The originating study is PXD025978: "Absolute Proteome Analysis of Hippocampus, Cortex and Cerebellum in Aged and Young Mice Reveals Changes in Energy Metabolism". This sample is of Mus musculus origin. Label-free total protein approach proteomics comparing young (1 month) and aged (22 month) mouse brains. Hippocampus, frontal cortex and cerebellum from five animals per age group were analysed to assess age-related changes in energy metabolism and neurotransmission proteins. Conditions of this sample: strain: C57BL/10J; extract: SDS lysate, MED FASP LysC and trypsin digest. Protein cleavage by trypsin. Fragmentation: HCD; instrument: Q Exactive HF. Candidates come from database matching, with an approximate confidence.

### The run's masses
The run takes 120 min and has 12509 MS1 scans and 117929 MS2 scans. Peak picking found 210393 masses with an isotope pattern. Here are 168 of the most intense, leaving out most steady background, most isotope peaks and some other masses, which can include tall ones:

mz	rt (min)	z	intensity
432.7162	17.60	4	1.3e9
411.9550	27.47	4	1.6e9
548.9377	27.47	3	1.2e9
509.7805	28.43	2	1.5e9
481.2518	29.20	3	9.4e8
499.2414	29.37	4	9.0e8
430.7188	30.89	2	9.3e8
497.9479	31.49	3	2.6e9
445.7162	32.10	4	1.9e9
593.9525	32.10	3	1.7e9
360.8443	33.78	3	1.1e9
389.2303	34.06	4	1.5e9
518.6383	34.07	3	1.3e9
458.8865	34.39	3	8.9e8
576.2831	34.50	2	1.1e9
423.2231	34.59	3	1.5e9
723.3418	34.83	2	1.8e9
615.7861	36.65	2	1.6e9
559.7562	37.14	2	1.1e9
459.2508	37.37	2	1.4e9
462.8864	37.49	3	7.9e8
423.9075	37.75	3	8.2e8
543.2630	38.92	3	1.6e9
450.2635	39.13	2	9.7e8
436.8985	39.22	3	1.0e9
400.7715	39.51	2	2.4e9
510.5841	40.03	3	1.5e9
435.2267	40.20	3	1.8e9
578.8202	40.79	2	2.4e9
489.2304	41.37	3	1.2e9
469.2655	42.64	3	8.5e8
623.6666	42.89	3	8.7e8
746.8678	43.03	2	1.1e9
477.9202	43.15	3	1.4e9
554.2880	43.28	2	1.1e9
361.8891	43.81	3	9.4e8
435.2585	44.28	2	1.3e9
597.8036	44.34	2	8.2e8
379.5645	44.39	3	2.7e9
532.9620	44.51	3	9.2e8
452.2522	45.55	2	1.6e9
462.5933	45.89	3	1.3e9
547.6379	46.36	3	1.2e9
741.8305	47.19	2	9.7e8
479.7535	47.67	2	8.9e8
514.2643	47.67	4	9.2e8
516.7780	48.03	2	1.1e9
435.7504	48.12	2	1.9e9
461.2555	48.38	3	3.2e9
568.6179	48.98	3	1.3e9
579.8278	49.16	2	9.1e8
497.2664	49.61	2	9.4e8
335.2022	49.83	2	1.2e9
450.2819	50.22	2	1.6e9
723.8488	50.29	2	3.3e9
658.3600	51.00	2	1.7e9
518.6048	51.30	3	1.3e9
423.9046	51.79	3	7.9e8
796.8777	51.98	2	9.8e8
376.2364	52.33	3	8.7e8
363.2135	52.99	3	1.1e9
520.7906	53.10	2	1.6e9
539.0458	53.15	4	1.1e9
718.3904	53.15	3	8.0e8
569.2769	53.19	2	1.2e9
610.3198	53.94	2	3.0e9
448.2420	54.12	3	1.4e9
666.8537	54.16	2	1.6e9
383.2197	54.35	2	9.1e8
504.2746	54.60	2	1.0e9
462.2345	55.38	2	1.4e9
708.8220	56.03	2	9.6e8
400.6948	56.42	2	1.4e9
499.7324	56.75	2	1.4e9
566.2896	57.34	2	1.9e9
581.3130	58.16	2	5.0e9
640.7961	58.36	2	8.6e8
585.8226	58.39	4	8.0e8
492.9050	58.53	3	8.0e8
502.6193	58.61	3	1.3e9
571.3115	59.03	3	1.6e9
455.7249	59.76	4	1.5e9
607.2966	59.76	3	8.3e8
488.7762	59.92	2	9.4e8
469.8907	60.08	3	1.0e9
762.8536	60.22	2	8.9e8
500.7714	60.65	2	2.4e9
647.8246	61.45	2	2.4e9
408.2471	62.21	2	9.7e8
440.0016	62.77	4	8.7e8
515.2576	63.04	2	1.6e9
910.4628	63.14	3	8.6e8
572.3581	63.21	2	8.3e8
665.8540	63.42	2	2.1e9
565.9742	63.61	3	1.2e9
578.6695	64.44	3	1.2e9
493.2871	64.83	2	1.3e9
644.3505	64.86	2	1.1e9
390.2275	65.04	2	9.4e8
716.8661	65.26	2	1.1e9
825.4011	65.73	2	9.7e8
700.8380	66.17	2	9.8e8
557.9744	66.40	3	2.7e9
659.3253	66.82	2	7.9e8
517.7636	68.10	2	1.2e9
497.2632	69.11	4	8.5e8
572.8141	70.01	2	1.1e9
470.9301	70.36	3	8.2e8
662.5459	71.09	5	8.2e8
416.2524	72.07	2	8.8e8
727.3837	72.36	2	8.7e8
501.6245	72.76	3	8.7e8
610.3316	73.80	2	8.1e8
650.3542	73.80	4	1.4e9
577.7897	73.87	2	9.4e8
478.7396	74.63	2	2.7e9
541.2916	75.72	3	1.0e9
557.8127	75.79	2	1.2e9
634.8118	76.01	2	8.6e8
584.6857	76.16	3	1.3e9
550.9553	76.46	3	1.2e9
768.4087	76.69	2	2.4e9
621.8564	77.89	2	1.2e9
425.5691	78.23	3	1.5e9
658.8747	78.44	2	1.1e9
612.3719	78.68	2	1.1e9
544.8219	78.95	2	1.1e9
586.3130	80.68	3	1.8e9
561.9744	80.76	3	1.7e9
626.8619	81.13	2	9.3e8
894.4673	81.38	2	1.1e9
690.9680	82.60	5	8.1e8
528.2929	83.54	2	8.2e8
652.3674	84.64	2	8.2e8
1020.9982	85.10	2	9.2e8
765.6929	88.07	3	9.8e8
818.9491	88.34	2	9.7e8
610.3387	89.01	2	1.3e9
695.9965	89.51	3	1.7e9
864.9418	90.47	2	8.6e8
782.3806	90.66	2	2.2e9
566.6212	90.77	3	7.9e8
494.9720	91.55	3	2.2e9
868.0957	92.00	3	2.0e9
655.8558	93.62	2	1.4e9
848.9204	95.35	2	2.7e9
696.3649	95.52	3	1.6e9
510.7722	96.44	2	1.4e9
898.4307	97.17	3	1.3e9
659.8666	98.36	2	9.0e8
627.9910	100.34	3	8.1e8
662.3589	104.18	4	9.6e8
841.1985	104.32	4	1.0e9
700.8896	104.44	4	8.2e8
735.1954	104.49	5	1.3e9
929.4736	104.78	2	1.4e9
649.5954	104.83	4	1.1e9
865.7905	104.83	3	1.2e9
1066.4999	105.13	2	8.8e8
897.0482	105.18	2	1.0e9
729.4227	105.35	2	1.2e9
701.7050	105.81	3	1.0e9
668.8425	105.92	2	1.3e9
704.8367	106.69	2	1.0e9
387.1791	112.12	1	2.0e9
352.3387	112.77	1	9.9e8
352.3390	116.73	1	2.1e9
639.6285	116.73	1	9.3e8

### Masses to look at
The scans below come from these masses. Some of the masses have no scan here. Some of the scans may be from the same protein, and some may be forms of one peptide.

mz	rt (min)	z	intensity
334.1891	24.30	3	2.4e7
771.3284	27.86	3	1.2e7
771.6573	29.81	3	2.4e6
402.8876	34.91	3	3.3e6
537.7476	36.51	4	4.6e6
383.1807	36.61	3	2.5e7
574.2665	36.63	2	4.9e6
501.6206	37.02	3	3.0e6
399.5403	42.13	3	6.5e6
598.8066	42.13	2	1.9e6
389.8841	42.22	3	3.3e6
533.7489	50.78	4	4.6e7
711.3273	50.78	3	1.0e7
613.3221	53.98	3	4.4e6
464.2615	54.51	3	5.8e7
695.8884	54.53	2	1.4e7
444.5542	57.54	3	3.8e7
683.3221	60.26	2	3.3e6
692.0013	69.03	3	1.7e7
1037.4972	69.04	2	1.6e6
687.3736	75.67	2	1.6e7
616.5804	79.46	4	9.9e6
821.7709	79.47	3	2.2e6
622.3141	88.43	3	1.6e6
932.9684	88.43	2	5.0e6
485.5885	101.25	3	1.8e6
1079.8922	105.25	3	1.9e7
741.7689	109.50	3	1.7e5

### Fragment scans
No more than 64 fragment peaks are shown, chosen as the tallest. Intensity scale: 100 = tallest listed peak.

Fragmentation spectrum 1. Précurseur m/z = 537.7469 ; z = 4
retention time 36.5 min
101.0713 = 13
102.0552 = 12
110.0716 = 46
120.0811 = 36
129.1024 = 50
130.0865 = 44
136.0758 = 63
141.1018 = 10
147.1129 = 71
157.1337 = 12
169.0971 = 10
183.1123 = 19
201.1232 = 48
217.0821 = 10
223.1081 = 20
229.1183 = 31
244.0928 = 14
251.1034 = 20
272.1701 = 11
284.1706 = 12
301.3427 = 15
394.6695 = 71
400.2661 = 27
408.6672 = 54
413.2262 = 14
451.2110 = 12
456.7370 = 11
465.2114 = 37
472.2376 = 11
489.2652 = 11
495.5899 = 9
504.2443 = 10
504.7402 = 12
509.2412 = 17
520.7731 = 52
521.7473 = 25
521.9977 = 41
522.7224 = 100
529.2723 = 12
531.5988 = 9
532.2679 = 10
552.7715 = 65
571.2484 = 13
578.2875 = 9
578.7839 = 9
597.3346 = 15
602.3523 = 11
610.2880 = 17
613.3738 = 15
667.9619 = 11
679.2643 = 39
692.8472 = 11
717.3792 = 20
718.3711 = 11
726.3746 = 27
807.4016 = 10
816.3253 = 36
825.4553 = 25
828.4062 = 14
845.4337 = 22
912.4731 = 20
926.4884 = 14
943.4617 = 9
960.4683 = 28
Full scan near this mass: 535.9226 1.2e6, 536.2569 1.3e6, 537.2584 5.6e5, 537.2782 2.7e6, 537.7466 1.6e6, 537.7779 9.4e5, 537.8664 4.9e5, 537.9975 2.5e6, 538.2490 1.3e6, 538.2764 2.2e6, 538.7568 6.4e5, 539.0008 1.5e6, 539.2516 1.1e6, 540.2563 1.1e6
Identified fragments:
mz,ion
147.11,y(1)
807.40,y(6)
504.24,y(8)++
552.77,y(9)++
610.29,y(10)++
679.26,b(5)
816.33,b(6)
408.67,b(6)++
465.21,b(7)++
522.72,b(8)++
571.25,b(9)++
667.96,b(16)+++
129.10,y(1)-H2O
130.09,y(1)-NH3
520.77,y(9)-CH4SO++
578.29,y(10)-CH4SO++
217.08,a(2)
521.75,prec-CH4SO++++
141.10,int. PA-CO
169.10,int. PA
201.12,int. LD-CO
229.12,int. LD
102.06,immonium E
110.07,immonium H
136.08,immonium Y
522.00,prec-CH4SO++++ isotope
578.78,y(10)-CH4SO++ isotope
Interpretation: DERYDHLDPAEM[Oxidation]ERVEK (90%)
From: Heat shock 70 kDa protein 4L (Hspa4l, P48722)

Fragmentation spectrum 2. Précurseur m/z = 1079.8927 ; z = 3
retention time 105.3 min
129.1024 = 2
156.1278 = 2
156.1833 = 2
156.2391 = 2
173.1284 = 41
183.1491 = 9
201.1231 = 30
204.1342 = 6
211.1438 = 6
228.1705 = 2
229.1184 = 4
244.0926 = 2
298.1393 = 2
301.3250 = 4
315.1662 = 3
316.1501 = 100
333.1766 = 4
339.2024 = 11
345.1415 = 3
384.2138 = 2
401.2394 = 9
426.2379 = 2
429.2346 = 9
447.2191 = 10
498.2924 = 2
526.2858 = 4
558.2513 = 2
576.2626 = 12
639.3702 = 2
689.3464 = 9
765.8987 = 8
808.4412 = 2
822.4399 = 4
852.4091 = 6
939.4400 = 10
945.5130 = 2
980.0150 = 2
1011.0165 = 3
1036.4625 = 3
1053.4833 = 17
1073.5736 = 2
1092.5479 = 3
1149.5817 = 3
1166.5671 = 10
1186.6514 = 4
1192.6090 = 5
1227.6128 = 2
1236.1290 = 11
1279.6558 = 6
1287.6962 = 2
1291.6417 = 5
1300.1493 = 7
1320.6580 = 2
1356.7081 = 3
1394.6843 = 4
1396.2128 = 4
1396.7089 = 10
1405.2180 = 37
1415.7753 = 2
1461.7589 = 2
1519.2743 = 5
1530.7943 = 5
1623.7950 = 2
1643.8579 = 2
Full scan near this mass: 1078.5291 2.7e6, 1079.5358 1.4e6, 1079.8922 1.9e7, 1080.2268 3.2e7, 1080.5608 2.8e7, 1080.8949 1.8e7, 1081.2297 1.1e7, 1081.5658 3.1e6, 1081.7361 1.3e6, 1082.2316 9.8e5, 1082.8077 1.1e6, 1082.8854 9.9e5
Identified fragments:
mz,ion
204.13,y(2)
333.18,y(3)
447.22,y(4)
576.26,y(5)
689.35,y(6)
852.41,y(7)
939.44,y(8)
1053.48,y(9)
1166.57,y(10)
1279.66,y(11)
1394.68,y(12)
1623.80,y(14)
1011.02,y(17)++
1092.55,y(18)++
1192.61,y(20)++
1236.13,y(21)++
1300.15,y(22)++
1405.22,y(24)++
1461.76,y(25)++
1519.27,y(26)++
201.12,b(2)
316.15,b(3)
429.23,b(4)
526.29,b(5)
639.37,b(6)
980.02,b(17)++
129.10,y(1)-H2O
315.17,y(3)-H2O
558.25,y(5)-H2O
1036.46,y(9)-NH3
1227.61,y(21)-NH3++
1291.64,y(22)-NH3++
1396.71,y(24)-NH3++
298.14,b(3)-H2O
173.13,a(2)
401.24,a(4)
498.29,a(5)
183.15,int. LP-CO
211.14,int. LP
229.12,int. ID
244.09,int. QD
339.20,int. PIQ
345.14,int. TQD
Interpretation: SIDLPIQSSLYRQLTQDLLNSYIENEGK (99%)
From: Heat shock 70 kDa protein 4L (Hspa4l, P48722)

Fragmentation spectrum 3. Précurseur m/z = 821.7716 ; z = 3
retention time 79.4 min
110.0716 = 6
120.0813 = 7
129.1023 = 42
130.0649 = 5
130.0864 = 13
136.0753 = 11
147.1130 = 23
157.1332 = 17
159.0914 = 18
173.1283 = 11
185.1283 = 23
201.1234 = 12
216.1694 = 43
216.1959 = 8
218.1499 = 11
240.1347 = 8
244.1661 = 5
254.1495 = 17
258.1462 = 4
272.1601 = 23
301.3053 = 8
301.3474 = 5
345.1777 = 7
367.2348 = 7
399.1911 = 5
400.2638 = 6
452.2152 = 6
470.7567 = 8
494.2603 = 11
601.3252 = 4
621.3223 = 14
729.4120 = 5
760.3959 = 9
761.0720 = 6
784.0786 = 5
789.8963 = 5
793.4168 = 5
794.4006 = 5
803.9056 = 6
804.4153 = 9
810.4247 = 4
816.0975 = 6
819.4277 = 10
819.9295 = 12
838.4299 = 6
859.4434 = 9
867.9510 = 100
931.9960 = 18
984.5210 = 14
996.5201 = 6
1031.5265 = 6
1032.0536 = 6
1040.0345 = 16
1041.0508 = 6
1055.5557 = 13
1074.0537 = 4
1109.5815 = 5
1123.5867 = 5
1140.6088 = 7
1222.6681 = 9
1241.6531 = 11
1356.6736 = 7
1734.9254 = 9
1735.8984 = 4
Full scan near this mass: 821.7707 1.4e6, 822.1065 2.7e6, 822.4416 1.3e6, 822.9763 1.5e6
Identified fragments:
mz,ion
147.11,y(1)
218.15,y(2)
984.52,y(8)
1055.56,y(9)
1241.65,y(10)
621.32,y(10)++
1356.67,y(11)
819.43,y(14)++
1734.93,y(15)
867.95,y(15)++
932.00,y(16)++
996.52,y(17)++
1040.03,y(18)++
760.40,y(20)+++
784.08,y(21)+++
185.13,b(2)
272.16,b(3)
601.33,b(6)
729.41,b(7)
1222.67,b(12)
1074.05,b(19)++
1123.59,b(20)++
129.10,y(1)-H2O
130.09,y(1)-NH3
201.12,y(2)-NH3
810.42,y(14)-H2O++
859.44,y(15)-NH3++
1031.53,y(18)-NH3++
254.15,b(3)-H2O
367.23,b(4)-H2O
157.13,a(2)
244.17,a(3)
816.10,prec-NH3+++
240.13,int. EK-H2O
258.15,int. EK
345.18,int. SEK
494.26,int. PPAID
136.08,immonium Y
159.09,immonium W
819.93,y(14)++ isotope
Interpretation: LASLSEKPPAIDWAYYRANVAK (99%)
From: ATP synthase peripheral stalk subunit d, mitochondrial (Atp5pd, Q9DCX2)

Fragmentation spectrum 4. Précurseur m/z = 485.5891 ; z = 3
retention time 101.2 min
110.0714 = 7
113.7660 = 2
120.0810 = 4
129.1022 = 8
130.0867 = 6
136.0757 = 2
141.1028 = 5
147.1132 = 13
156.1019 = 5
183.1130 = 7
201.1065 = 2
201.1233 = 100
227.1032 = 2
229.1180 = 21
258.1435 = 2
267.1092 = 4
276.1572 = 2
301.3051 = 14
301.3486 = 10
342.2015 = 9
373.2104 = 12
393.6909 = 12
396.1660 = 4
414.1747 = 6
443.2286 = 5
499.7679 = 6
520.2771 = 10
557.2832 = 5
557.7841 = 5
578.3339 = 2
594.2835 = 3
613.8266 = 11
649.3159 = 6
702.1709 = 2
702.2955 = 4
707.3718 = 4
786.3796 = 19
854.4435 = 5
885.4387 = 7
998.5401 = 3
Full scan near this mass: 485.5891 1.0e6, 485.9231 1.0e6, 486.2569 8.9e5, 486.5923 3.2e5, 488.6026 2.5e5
Identified fragments:
mz,ion
147.11,y(1)
276.16,y(2)
373.21,y(3)
520.28,y(4)
649.32,y(5)
786.38,y(6)
393.69,y(6)++
885.44,y(7)
443.23,y(7)++
998.54,y(8)
499.77,y(8)++
557.28,y(9)++
613.83,y(10)++
229.12,b(2)
342.20,b(3)
129.10,y(1)-H2O
130.09,y(1)-NH3
258.14,y(2)-H2O
201.12,a(2)
227.10,int. PE
267.11,int. HE
396.17,int. HEF-H2O
414.17,int. HEF
110.07,immonium H
120.08,immonium F
557.78,y(9)++ isotope
Interpretation: DILDLVHEFPEK (99%)
From: Oxidoreductase NAD-binding domain-containing protein 1 (Oxnad1, Q8VE38)

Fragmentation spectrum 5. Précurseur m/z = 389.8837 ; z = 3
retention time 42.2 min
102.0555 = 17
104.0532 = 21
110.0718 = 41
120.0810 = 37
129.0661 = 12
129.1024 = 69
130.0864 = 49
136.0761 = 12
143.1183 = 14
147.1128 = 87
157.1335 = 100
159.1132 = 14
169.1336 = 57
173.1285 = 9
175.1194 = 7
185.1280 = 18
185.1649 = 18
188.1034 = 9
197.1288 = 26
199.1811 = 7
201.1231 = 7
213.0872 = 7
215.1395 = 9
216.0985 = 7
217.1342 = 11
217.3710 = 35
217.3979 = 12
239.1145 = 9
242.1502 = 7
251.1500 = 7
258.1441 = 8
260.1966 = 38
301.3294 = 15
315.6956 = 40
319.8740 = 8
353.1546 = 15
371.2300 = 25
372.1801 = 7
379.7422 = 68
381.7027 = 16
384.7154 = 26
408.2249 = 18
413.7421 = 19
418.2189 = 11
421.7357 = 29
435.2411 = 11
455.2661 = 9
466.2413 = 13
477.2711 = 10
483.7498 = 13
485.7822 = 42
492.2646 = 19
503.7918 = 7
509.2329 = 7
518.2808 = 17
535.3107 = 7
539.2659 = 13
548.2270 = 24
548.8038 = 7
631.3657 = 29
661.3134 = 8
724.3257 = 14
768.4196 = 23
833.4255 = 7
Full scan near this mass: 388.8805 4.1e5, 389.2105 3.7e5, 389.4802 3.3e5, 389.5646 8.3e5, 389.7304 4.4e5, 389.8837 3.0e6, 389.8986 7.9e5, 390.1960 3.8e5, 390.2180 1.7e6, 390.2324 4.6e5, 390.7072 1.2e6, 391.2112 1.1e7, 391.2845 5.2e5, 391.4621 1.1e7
Identified fragments:
mz,ion
147.11,y(1)
260.20,y(2)
518.28,y(4)
631.37,y(5)
768.42,y(6)
384.72,y(6)++
435.24,y(7)++
492.26,y(8)++
548.80,y(9)++
185.13,b(2)
129.10,y(1)-H2O
130.09,y(1)-NH3
371.23,y(3)-H2O
483.75,y(8)-NH3++
157.13,a(2)
353.15,int. NTH
466.24,int. LNTH
509.23,int. HIEE
102.06,immonium E
110.07,immonium H
Interpretation: ALNTHIEELK (99%)
From: Regulator of microtubule dynamics protein 2 (Rmdn2, Q8BSE0)

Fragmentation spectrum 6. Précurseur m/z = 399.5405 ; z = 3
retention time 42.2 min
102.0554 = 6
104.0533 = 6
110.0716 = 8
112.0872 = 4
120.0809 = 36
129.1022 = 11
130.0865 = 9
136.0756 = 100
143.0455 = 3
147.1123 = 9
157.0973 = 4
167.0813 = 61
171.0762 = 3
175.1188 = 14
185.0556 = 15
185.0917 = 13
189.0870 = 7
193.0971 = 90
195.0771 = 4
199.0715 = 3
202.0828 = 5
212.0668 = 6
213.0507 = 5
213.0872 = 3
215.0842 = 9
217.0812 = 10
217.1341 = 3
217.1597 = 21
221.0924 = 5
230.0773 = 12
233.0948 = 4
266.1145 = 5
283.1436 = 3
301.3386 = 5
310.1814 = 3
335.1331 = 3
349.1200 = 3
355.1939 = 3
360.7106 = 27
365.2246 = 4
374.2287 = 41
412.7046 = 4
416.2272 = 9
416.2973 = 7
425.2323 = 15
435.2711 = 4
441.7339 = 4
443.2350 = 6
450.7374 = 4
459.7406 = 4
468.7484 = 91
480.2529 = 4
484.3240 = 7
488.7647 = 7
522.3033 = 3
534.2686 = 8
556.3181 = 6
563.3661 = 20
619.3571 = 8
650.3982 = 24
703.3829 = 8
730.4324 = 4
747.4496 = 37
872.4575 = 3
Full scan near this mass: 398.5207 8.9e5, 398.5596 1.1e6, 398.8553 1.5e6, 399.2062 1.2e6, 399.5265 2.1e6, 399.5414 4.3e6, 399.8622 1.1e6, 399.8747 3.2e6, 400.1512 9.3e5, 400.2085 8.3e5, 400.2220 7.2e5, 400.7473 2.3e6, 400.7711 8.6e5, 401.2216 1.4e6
Identified fragments:
mz,ion
147.11,y(1)
416.30,y(3)
563.37,y(4)
650.40,y(5)
747.45,y(6)
374.23,y(6)++
488.76,y(8)++
221.09,b(2)
129.10,y(1)-H2O
130.09,y(1)-NH3
365.22,y(6)-H2O++
480.25,y(8)-NH3++
193.10,a(2)
157.10,int. PS-CO
167.08,int. PS-H2O
185.09,int. PS
202.08,int. DN-CO
230.08,int. DN
112.09,immonium R-NH3
120.08,immonium F
136.08,immonium Y
Interpretation: GYDNPSFLRK (99%)
From: Palmitoyltransferase ZDHHC17 (Zdhhc17, Q80TN5)

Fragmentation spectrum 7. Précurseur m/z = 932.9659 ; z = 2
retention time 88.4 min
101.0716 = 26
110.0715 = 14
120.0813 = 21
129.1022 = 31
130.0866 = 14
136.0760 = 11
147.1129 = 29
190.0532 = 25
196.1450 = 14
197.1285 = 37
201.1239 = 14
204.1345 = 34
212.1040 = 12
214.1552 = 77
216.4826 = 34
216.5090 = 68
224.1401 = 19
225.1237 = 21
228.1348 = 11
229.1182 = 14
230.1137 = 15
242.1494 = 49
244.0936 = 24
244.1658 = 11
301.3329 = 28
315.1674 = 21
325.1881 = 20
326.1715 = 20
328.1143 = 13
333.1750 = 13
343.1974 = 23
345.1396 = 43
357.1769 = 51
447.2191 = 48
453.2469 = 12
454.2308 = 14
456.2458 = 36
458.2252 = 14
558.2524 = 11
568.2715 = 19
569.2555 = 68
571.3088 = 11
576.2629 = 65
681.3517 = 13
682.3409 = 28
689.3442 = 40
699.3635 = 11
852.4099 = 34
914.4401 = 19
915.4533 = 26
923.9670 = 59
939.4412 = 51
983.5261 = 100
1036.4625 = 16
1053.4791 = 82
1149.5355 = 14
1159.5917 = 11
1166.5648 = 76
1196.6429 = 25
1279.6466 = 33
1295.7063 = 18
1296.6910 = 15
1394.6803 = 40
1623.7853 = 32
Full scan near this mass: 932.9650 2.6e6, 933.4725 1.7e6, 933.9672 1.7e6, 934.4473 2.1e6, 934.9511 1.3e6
Relative to scan 2, this peptide measures about 1372.74 Da lighter. The peaks in common include that scan's y(6), y(7), y(8), y(9), y(10), y(11), y(12) and y(14).
Identified fragments:
mz,ion
147.11,y(1)
204.13,y(2)
333.18,y(3)
447.22,y(4)
576.26,y(5)
689.34,y(6)
852.41,y(7)
939.44,y(8)
1053.48,y(9)
1166.56,y(10)
1279.65,y(11)
1394.68,y(12)
1623.79,y(14)
242.15,b(2)
343.20,b(3)
699.36,b(6)
129.10,y(1)-H2O
130.09,y(1)-NH3
315.17,y(3)-H2O
558.25,y(5)-H2O
1036.46,y(9)-NH3
1149.54,y(10)-NH3
224.14,b(2)-H2O
225.12,b(2)-NH3
325.19,b(3)-H2O
326.17,b(3)-NH3
453.25,b(4)-H2O
454.23,b(4)-NH3
568.27,b(5)-H2O
569.26,b(5)-NH3
681.35,b(6)-H2O
682.34,b(6)-NH3
101.07,a(1)
214.16,a(2)
923.97,prec-H2O++
201.12,int. DL-CO
212.10,int. TQ-H2O
228.13,int. LN
229.12,int. DL
230.11,int. TQ
244.09,int. QD
345.14,int. TQD
357.18,int. QDL
456.25,int. DLLN
458.23,int. LTQD
136.08,immonium Y
Interpretation: QLTQDLLNSYIENEGK (99%)
From: Heat shock 70 kDa protein 4L (Hspa4l, P48722)

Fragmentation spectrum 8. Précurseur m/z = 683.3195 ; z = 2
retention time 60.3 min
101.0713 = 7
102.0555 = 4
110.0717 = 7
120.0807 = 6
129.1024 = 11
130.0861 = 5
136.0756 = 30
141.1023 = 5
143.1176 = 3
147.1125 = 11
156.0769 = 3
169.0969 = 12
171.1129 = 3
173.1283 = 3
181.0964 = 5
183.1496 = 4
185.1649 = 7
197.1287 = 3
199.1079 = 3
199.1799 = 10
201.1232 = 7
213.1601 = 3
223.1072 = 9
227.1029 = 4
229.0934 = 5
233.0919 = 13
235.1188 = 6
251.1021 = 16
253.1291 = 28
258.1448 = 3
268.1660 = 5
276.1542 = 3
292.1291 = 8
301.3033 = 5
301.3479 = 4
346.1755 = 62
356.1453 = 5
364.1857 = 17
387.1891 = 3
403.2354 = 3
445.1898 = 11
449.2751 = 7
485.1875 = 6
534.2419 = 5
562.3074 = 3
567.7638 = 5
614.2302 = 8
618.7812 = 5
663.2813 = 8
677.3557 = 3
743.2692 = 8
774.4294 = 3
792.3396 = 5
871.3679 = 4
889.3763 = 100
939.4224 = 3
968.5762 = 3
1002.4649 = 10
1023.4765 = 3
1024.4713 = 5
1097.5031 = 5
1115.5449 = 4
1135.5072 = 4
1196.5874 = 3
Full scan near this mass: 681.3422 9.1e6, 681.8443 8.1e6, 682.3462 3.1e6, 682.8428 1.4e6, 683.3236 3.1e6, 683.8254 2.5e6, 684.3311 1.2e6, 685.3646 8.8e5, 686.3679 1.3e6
Identified fragments:
mz,ion
147.11,y(1)
276.15,y(2)
534.24,y(4)
663.28,y(5)
889.38,y(7)
445.19,y(7)++
1002.46,y(8)
1115.54,y(9)
251.10,b(2)
364.19,b(3)
129.10,y(1)-H2O
130.09,y(1)-NH3
258.14,y(2)-H2O
387.19,y(3)-H2O
871.37,y(7)-H2O
233.09,b(2)-H2O
346.18,b(3)-H2O
223.11,a(2)
173.13,int. SL-CO
199.11,int. PE-CO
201.12,int. SL
227.10,int. PE
356.15,int. PEE
485.19,int. PEEE
614.23,int. PEEEE
743.27,int. PEEEEE
102.06,immonium E
136.08,immonium Y
Interpretation: YSLIPEEEEEK (90%)
From: Zinc finger CCHC domain-containing protein 17 (Zcchc17, Q9ESX4)

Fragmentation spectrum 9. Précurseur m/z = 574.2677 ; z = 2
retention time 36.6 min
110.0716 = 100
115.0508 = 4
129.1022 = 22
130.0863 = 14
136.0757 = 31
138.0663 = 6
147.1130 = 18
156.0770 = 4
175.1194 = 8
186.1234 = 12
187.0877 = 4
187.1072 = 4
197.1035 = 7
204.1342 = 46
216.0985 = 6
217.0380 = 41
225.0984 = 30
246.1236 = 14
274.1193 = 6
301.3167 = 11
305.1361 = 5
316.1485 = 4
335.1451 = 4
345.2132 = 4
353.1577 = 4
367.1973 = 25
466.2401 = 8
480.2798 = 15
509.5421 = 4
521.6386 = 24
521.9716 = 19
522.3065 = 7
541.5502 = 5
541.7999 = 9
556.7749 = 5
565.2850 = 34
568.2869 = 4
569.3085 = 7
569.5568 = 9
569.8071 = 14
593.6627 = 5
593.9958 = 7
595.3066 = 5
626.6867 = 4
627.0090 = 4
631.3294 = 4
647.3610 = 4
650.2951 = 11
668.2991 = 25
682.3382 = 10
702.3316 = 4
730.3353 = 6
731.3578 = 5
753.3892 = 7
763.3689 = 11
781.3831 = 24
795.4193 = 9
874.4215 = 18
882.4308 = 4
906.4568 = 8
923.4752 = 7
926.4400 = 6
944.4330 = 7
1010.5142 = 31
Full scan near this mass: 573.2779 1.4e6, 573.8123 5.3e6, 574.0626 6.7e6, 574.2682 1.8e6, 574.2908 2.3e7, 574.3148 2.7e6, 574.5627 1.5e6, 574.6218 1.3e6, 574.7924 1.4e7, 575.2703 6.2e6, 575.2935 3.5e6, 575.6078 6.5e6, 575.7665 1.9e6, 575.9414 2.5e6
Identified fragments:
mz,ion
175.12,y(1)
631.33,y(5)
874.42,y(7)
274.12,b(2)
246.12,a(2)
110.07,immonium H
Interpretation: SWNETFHAR (85%)
From: ATP synthase peripheral stalk subunit d, mitochondrial (Atp5pd, Q9DCX2)

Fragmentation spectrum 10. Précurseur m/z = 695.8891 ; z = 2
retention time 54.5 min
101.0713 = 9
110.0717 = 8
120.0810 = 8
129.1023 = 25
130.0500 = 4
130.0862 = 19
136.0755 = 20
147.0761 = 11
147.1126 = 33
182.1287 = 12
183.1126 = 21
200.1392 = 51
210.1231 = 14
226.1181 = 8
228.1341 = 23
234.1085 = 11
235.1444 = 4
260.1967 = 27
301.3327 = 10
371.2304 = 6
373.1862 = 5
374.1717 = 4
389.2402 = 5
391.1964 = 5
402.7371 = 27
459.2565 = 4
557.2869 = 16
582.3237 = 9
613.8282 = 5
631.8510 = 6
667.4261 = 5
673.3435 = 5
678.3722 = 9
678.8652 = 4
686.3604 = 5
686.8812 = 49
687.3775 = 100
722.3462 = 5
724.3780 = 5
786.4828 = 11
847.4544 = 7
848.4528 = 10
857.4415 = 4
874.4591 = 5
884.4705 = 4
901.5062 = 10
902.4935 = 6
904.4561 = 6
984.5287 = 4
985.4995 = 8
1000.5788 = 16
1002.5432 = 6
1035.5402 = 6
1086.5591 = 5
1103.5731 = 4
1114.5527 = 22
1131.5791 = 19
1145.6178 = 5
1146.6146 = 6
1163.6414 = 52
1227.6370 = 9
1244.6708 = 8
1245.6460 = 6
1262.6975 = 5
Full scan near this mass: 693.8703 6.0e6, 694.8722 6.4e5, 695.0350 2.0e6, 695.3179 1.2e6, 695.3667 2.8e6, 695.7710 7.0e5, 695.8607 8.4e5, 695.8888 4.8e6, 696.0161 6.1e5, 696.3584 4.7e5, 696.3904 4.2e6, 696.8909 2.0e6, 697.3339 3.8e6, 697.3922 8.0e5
Identified fragments:
mz,ion
147.11,y(1)
260.20,y(2)
389.24,y(3)
786.48,y(6)
901.51,y(7)
1000.58,y(8)
1163.64,y(9)
582.32,y(9)++
228.13,b(2)
391.20,b(3)
1002.54,b(8)
1131.58,b(9)
1244.67,b(10)
129.10,y(1)-H2O
130.09,y(1)-NH3
371.23,y(3)-H2O
1146.61,y(9)-NH3
210.12,b(2)-H2O
373.19,b(3)-H2O
374.17,b(3)-NH3
984.53,b(8)-H2O
1114.55,b(9)-NH3
557.29,b(9)-H2O++
1227.64,b(10)-NH3
613.83,b(10)-H2O++
101.07,a(1)
200.14,a(2)
686.88,prec-H2O++
687.38,prec-NH3++
136.08,immonium Y
Interpretation: QVYVDRLQELK (99%)
From: Heat shock 70 kDa protein 4L (Hspa4l, P48722)

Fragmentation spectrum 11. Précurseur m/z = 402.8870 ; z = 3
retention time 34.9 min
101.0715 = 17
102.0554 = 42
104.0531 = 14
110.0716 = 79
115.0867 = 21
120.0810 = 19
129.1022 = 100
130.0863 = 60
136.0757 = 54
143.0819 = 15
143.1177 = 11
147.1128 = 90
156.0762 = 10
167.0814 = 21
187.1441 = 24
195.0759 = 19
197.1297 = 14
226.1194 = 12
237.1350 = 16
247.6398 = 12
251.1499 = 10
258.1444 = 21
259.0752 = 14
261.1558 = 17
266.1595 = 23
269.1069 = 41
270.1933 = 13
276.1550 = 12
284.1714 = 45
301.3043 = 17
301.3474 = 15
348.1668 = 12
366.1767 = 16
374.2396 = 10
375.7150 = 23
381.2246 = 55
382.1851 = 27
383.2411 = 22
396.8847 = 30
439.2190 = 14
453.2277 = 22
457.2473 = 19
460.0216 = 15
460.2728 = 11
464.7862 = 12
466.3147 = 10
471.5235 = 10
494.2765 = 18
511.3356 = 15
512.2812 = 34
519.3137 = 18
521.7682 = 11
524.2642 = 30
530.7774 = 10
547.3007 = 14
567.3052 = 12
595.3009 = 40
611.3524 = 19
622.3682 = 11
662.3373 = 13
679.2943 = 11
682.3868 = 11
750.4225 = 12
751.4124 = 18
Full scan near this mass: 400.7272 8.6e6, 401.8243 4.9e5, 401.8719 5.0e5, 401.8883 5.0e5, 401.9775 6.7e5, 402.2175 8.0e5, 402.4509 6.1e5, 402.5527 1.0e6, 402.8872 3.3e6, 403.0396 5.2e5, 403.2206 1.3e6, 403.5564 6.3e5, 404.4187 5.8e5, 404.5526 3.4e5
Identified fragments:
mz,ion
147.11,y(1)
276.16,y(2)
439.22,y(3)
511.34,b(4)
530.78,b(8)++
129.10,y(1)-H2O
130.09,y(1)-NH3
258.14,y(2)-H2O
679.29,y(5)-NH3
381.22,b(3)-NH3
622.37,b(5)-NH3
750.42,b(6)-H2O
751.41,b(6)-NH3
375.72,b(6)-H2O++
457.25,b(7)-H2O++
521.77,b(8)-H2O++
101.07,a(1)
396.88,prec-H2O+++
102.06,immonium E
136.08,immonium Y
Interpretation: QLRIQEYEK (99%)
From: ATP synthase peripheral stalk subunit d, mitochondrial (Atp5pd, Q9DCX2)

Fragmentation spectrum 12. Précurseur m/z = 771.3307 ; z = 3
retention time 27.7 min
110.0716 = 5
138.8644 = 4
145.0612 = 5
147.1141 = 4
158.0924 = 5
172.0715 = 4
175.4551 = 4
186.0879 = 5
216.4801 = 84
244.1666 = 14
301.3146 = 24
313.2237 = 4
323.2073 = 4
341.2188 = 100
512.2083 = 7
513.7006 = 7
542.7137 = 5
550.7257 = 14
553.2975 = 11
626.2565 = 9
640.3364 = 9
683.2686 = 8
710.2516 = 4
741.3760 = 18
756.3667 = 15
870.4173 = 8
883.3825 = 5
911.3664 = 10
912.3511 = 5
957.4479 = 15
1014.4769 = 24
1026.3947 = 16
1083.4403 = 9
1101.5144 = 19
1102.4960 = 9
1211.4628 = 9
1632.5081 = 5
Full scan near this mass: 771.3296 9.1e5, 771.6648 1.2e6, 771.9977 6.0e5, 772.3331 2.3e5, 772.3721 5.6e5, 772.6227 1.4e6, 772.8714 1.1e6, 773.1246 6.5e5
Identified fragments:
mz,ion
147.11,y(1)
244.17,y(2)
341.22,y(3)
553.30,y(5)
640.34,y(6)
741.38,y(7)
870.42,y(8)
957.45,y(9)
1014.48,y(10)
1101.51,y(11)
512.21,b(5)
626.26,b(6)
683.27,b(7)
911.37,b(9)
1026.39,b(10)
513.70,b(10)++
1211.46,b(12)
1083.44,b(22)++
323.21,y(3)-H2O
145.06,int. GS
158.09,int. GQ-CO
172.07,int. NG
186.09,int. GQ
110.07,immonium H
Interpretation: TGSEHNGPMDGQSGSETSPDPPK (99%)
From: Heat shock 70 kDa protein 4L (Hspa4l, P48722)

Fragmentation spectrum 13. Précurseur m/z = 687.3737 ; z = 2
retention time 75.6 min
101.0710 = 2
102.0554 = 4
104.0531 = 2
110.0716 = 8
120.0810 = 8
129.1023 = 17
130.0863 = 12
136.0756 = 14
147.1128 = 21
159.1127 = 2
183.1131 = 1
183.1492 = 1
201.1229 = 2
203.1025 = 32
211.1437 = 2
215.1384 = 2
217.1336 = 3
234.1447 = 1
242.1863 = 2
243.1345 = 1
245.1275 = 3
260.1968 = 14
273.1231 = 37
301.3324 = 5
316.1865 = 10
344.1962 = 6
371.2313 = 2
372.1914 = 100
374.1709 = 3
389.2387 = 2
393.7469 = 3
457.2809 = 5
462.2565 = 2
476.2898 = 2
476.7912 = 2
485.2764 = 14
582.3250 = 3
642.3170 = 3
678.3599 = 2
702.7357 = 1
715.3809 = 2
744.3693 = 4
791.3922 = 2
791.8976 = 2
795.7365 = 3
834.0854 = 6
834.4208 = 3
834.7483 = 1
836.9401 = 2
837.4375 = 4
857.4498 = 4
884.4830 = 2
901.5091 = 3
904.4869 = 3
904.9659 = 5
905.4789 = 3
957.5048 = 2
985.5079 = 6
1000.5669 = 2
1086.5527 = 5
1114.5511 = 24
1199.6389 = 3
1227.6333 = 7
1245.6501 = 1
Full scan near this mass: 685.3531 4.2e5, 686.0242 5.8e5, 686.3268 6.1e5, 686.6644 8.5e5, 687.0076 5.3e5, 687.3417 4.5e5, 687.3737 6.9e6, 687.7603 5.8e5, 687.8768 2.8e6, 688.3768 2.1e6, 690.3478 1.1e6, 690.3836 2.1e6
Against scan 10, this peptide measures about 17.03 Da lighter. The peaks in common include that scan's y(1), y(2), y(3), y(7) and y(9)++. Moved by the same mass: that scan's b(3) to 374.17, b(8) to 985.51, b(9) to 1114.55, b(10) to 1227.63.
Identified fragments:
mz,ion
147.11,y(1)
260.20,y(2)
389.24,y(3)
393.75,y(6)++
901.51,y(7)
582.33,y(9)++
374.17,b(3)
744.37,b(6)
857.45,b(7)
985.51,b(8)
1114.55,b(9)
1227.63,b(10)
129.10,y(1)-H2O
130.09,y(1)-NH3
242.19,y(2)-H2O
371.23,y(3)-H2O
884.48,y(7)-NH3
183.11,a(2)
1086.55,a(9)
1199.64,a(10)
101.07,immonium Q
102.06,immonium E
136.08,immonium Y
Interpretation: [Gln->pyro-Glu]-QVYVDRLQELK (99%)
From: Heat shock 70 kDa protein 4L (Hspa4l, P48722)

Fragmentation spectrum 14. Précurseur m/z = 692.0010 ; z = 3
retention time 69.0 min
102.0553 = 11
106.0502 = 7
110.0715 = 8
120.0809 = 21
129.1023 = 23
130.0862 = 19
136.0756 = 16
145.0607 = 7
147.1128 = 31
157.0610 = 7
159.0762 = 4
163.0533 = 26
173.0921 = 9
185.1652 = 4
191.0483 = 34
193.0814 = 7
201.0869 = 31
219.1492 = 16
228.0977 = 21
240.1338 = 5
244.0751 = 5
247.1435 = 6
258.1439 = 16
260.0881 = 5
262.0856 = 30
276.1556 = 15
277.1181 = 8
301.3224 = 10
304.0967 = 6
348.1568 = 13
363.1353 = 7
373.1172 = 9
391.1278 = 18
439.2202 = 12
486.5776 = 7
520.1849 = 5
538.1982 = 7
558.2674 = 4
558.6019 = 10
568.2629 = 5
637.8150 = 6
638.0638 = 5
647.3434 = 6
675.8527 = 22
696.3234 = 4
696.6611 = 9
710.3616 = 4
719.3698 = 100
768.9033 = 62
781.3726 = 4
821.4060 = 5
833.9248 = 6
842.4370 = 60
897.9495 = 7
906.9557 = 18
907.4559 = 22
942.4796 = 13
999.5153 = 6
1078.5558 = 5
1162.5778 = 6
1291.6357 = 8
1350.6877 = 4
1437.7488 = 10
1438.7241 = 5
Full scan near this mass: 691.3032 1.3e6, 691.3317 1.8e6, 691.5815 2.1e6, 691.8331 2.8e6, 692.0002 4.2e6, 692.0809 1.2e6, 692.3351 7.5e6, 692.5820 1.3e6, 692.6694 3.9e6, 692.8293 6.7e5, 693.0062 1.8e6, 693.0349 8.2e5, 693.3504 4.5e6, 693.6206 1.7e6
Against scan 11, this peptide measures about 867.34 Da heavier. Shared peaks include that scan's y(1), y(2) and y(3).
Identified fragments:
mz,ion
147.11,y(1)
276.16,y(2)
439.22,y(3)
568.26,y(4)
696.32,y(5)
647.34,y(10)++
1350.69,y(11)
675.85,y(11)++
719.37,y(12)++
768.90,y(13)++
842.44,y(14)++
906.96,y(15)++
942.48,y(16)++
191.05,b(2)
262.09,b(3)
391.13,b(4)
538.20,b(5)
129.10,y(1)-H2O
130.09,y(1)-NH3
258.14,y(2)-H2O
710.36,y(12)-H2O++
833.92,y(14)-NH3++
897.95,y(15)-H2O++
244.08,b(3)-H2O
373.12,b(4)-H2O
520.18,b(5)-H2O
163.05,a(2)
363.14,a(4)
145.06,int. SG
173.09,int. AE-CO
201.09,int. AE
219.15,int. FV-CO
247.14,int. FV
277.12,int. EF
304.10,int. CAE
348.16,int. AEF
102.06,immonium E
120.08,immonium F
136.08,immonium Y
907.46,y(15)++ isotope
Interpretation: SCAEFVSGSQLRIQEYEK (99%)
From: ATP synthase peripheral stalk subunit d, mitochondrial (Atp5pd, Q9DCX2)

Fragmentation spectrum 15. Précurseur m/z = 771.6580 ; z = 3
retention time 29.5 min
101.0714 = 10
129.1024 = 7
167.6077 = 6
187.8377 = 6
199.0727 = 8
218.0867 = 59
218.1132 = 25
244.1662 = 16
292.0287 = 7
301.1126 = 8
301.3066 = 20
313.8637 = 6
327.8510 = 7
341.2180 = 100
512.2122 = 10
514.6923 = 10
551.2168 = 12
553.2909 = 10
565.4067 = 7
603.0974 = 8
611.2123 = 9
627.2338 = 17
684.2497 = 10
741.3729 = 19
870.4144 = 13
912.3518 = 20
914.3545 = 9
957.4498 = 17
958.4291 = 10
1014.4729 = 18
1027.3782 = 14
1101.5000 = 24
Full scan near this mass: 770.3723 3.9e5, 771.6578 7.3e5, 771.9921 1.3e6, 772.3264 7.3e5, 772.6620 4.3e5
Relative to scan 12, this peptide measures about 0.98 Da heavier. Recurring here: scan 12's y(2), y(3), y(5), y(7), y(8), y(9), y(10) and y(11). Shifted by that mass: that scan's b(6) to 627.23, b(7) to 684.25, b(9) to 912.35, b(10) to 1027.38.
Identified fragments:
mz,ion
244.17,y(2)
341.22,y(3)
553.29,y(5)
741.37,y(7)
870.41,y(8)
957.45,y(9)
1014.47,y(10)
1101.50,y(11)
512.21,b(5)
627.23,b(6)
684.25,b(7)
912.35,b(9)
1027.38,b(10)
129.10,y(1)-H2O
218.11,a(3)
301.11,int. DGQ
101.07,immonium Q
Interpretation: TGSEHN[Deamidated]GPMDGQSGSETSPDPPK (95%)
From: Heat shock 70 kDa protein 4L (Hspa4l, P48722)

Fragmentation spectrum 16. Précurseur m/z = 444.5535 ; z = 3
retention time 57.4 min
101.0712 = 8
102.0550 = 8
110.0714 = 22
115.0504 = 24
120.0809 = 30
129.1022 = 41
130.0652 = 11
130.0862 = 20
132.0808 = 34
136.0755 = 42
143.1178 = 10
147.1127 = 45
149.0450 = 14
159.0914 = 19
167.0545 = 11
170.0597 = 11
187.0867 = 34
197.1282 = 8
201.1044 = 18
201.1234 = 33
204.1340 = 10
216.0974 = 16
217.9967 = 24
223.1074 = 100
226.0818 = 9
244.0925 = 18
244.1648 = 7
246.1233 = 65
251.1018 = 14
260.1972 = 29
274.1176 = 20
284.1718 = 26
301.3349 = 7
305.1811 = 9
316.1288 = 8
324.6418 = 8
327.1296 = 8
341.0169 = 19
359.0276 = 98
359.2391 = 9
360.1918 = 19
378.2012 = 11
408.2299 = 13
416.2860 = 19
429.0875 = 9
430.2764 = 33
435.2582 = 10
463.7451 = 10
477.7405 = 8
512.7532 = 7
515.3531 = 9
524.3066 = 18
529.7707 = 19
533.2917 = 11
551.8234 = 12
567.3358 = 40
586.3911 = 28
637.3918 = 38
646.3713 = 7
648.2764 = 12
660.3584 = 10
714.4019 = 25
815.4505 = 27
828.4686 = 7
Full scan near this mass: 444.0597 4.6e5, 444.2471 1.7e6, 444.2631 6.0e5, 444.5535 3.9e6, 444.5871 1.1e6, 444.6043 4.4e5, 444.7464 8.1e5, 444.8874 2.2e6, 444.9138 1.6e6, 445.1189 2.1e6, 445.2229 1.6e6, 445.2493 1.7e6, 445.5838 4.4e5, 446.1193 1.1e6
Relative to scan 9, the neutral mass is about 184.12 Da heavier. Recurring here: that scan's b(2). Shifted by that mass: that scan's y(1) to 359.24 (y(3) here), y(5) to 815.45 (y(7) here).
Identified fragments:
mz,ion
359.24,y(3)
430.28,y(4)
567.34,y(5)
284.17,y(5)++
714.40,y(6)
815.45,y(7)
408.23,y(7)++
529.77,y(9)++
274.12,b(2)
463.75,y(8)-H2O++
246.12,a(2)
102.06,immonium E
110.07,immonium H
120.08,immonium F
159.09,immonium W
Interpretation: SWNETFHARLA (99%)
From: ATP synthase peripheral stalk subunit d, mitochondrial (Atp5pd, Q9DCX2)

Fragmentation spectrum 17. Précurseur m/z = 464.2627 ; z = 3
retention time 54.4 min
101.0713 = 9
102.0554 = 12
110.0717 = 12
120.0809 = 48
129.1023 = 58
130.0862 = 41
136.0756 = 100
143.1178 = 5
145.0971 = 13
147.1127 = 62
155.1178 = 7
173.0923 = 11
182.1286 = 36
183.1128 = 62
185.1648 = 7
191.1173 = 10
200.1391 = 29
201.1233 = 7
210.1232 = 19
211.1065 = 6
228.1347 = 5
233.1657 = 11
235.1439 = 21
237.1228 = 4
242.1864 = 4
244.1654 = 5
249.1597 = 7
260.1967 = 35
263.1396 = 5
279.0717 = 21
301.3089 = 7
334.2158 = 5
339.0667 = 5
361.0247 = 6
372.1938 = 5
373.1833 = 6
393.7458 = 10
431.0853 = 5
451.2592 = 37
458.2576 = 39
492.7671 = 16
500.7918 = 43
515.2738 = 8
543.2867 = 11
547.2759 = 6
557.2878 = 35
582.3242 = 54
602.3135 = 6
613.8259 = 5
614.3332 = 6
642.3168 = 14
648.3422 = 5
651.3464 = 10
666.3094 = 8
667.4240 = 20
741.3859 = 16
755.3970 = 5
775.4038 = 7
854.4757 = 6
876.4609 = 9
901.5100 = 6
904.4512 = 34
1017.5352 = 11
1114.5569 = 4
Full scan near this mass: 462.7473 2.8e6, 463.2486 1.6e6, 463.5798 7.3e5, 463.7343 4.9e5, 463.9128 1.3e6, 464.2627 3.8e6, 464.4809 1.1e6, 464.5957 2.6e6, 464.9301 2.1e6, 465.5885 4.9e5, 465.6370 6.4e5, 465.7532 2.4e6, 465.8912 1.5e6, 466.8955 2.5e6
Same neutral mass as scan 10, in a different charge state and at about the same time. Shared peaks include scan 10's b(2), y(1), y(2), y(7) and y(9)++.
Identified fragments:
mz,ion
147.11,y(1)
260.20,y(2)
393.75,y(6)++
901.51,y(7)
451.26,y(7)++
500.79,y(8)++
582.32,y(9)++
228.13,b(2)
129.10,y(1)-H2O
130.09,y(1)-NH3
242.19,y(2)-H2O
210.12,b(2)-H2O
211.11,b(2)-NH3
373.18,b(3)-H2O
372.19,b(6)-H2O++
492.77,b(8)-H2O++
1114.56,b(9)-NH3
557.29,b(9)-H2O++
613.83,b(10)-H2O++
101.07,a(1)
200.14,a(2)
458.26,prec-H2O+++
235.14,int. VY-CO
263.14,int. VY
102.06,immonium E
136.08,immonium Y
614.33,b(10)-H2O++ isotope
Interpretation: QVYVDRLQELK (99%)
From: Heat shock 70 kDa protein 4L (Hspa4l, P48722)

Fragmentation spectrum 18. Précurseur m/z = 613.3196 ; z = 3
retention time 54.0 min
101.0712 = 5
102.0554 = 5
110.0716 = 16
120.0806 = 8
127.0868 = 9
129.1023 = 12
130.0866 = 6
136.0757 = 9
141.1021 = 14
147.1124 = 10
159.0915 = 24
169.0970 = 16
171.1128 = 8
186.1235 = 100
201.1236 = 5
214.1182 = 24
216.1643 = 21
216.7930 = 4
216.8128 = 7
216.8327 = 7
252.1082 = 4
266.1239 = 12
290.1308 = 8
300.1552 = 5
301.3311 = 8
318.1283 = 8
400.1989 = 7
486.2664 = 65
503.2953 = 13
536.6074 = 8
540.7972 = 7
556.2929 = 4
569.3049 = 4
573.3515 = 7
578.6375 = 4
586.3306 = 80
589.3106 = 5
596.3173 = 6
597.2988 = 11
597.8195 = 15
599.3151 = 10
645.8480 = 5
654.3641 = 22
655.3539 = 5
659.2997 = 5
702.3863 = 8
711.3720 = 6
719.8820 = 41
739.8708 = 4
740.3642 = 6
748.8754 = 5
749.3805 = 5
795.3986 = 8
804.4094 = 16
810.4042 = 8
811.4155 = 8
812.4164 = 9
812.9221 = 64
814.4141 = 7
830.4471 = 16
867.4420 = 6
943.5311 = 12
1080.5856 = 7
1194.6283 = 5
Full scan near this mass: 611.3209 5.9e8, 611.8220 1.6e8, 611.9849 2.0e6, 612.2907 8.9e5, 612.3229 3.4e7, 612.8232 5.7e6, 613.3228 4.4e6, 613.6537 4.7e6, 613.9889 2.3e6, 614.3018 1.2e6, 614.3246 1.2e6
Identified fragments:
mz,ion
147.11,y(1)
573.35,y(5)
702.39,y(6)
830.45,y(7)
943.53,y(8)
1080.59,y(9)
540.80,y(9)++
1194.63,y(10)
597.82,y(10)++
654.36,y(11)++
719.88,y(12)++
812.92,y(13)++
214.12,b(2)
400.20,b(3)
129.10,y(1)-H2O
130.09,y(1)-NH3
201.12,y(2)-NH3
589.31,y(10)-NH3++
645.85,y(11)-NH3++
711.37,y(12)-NH3++
804.41,y(13)-NH3++
186.12,a(2)
252.11,int. NH
290.13,int. WM-CO
318.13,int. WM
101.07,immonium Q
102.06,immonium E
110.07,immonium H
159.09,immonium W
Interpretation: NVWMINHLQEARQAK (99%)
From: Palmitoyltransferase ZDHHC17 (Zdhhc17, Q80TN5)

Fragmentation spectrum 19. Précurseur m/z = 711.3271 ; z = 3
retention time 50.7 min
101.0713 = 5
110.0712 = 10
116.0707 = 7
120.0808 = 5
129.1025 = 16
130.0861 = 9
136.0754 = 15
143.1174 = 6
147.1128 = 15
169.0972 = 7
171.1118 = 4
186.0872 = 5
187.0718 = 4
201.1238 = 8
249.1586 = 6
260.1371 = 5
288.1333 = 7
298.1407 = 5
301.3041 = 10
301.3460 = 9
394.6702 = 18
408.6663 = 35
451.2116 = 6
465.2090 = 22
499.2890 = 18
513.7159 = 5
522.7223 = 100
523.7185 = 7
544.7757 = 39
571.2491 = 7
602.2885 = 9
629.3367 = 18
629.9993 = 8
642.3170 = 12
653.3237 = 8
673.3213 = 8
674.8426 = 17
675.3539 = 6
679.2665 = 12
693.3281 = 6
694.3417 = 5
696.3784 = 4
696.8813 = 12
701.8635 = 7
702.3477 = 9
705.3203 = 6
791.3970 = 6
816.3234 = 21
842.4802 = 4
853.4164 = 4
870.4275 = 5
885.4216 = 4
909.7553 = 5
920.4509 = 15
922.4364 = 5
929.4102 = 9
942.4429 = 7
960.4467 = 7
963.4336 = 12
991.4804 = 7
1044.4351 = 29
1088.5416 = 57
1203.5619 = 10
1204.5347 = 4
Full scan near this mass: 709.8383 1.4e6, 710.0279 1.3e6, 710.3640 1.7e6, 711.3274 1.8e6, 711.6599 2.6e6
Compared with scan 1, the neutral mass is about 16.00 Da lighter. The peaks in common include that scan's b(5), b(6), b(6)++, b(7)++, b(8)++, b(9)++ and y(1). Shifted by that mass, divided by the ion's charge: scan 1's y(9)++ to 544.78, y(10)++ to 602.29.
Identified fragments:
mz,ion
147.11,y(1)
920.45,y(7)
991.48,y(8)
1088.54,y(9)
544.78,y(9)++
1203.56,y(10)
602.29,y(10)++
679.27,b(5)
816.32,b(6)
408.67,b(6)++
929.41,b(7)
465.21,b(7)++
1044.44,b(8)
522.72,b(8)++
571.25,b(9)++
129.10,y(1)-H2O
130.09,y(1)-NH3
513.72,b(8)-H2O++
705.32,prec-H2O+++
169.10,int. PA
298.14,int. PAE
110.07,immonium H
136.08,immonium Y
Interpretation: DERYDHLDPAEMERVEK (99%)
From: Heat shock 70 kDa protein 4L (Hspa4l, P48722)

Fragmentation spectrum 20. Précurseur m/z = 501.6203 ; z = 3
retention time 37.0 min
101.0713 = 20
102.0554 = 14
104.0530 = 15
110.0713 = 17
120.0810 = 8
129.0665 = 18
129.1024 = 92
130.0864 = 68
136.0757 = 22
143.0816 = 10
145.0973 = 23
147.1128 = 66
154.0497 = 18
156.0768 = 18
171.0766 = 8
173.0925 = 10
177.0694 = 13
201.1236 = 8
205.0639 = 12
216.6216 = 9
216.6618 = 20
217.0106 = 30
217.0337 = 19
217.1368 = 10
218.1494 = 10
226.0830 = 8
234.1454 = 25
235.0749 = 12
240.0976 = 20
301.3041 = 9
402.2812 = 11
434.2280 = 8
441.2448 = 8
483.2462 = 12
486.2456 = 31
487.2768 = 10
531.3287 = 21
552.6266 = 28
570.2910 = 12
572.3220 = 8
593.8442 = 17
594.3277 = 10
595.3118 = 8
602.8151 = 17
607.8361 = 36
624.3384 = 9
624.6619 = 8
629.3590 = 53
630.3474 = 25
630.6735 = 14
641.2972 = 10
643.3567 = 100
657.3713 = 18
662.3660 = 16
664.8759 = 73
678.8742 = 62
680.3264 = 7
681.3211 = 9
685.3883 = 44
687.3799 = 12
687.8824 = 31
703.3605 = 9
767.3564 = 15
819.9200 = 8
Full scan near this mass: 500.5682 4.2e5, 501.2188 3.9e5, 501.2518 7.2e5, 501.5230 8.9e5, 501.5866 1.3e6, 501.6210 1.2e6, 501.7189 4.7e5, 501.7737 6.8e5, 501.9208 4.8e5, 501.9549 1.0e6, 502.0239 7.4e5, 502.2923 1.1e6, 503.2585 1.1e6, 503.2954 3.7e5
Identified fragments:
mz,ion
147.11,y(1)
218.15,y(2)
145.10,y(3)++
173.09,b(2)
572.32,b(10)++
607.84,b(11)++
643.36,b(12)++
678.87,b(13)++
129.10,y(1)-H2O
130.09,y(1)-NH3
201.12,y(2)-NH3
657.37,y(12)-NH3++
102.06,immonium E
104.05,immonium M
Interpretation: TASVLRREVMAAAK (90%)
From: Oxidoreductase NAD-binding domain-containing protein 1 (Oxnad1, Q8VE38)

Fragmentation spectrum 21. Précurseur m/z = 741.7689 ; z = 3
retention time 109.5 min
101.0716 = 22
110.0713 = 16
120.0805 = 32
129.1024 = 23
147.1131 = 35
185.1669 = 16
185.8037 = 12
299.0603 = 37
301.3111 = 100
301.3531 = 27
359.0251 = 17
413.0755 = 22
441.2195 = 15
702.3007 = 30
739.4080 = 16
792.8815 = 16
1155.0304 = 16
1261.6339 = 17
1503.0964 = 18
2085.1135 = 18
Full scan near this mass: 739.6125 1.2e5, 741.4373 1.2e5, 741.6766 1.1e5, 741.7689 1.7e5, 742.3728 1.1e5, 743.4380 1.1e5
Identified fragments: -
Interpretation: none found

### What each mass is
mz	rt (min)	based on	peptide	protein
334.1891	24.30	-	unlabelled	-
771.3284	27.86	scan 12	TGSEHNGPMDGQSGSETSPDPPK	Hspa4l
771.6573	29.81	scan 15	TGSEHN[Deamidated]GPMDGQSGSETSPDPPK	Hspa4l
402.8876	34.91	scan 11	QLRIQEYEK	Atp5pd
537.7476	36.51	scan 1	DERYDHLDPAEM[Oxidation]ERVEK	Hspa4l
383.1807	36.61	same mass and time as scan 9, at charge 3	SWNETFHAR	Atp5pd
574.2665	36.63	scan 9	SWNETFHAR	Atp5pd
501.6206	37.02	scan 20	TASVLRREVMAAAK	Oxnad1
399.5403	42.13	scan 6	GYDNPSFLRK	Zdhhc17
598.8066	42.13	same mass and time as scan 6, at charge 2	GYDNPSFLRK	Zdhhc17
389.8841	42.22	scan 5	ALNTHIEELK	Rmdn2
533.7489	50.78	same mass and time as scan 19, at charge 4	DERYDHLDPAEMERVEK	Hspa4l
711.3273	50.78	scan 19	DERYDHLDPAEMERVEK	Hspa4l
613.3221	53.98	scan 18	NVWMINHLQEARQAK	Zdhhc17
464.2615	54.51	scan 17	QVYVDRLQELK	Hspa4l
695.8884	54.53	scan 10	QVYVDRLQELK	Hspa4l
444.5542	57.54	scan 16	SWNETFHARLA	Atp5pd
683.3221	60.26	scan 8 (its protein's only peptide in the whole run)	YSLIPEEEEEK	Zcchc17 (rests on one peptide)
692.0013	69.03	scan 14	SCAEFVSGSQLRIQEYEK	Atp5pd
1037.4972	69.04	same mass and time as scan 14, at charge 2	SCAEFVSGSQLRIQEYEK	Atp5pd
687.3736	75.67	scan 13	[Gln->pyro-Glu]-QVYVDRLQELK	Hspa4l
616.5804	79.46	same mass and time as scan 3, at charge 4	LASLSEKPPAIDWAYYRANVAK	Atp5pd
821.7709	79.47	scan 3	LASLSEKPPAIDWAYYRANVAK	Atp5pd
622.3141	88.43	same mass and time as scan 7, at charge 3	QLTQDLLNSYIENEGK	Hspa4l
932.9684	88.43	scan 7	QLTQDLLNSYIENEGK	Hspa4l
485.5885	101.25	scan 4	DILDLVHEFPEK	Oxnad1
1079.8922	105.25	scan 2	SIDLPIQSSLYRQLTQDLLNSYIENEGK	Hspa4l
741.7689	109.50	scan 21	unlabelled	-

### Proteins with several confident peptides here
- Scans 1, 2, 7, 10, 12, 13, 15, 17 and 19: 5 peptides of Heat shock 70 kDa protein 4L (Hspa4l, P48722). These scans cover residues 579-606, 672-682, 723-739 and 802-824 of its 838 residues.
- Scans 3, 9, 11, 14 and 16: 5 peptides of ATP synthase peripheral stalk subunit d, mitochondrial (Atp5pd, Q9DCX2). These scans cover residues 33-63 and 100-117 of its 161 residues.
- Scans 4 and 20: 2 peptides of Oxidoreductase NAD-binding domain-containing protein 1 (Oxnad1, Q8VE38). These scans cover residues 53-66 and 226-237 of its 311 residues.
- Scans 6 and 18: 2 peptides of Palmitoyltransferase ZDHHC17 (Zdhhc17, Q80TN5). These scans cover residues 270-294 of its 632 residues.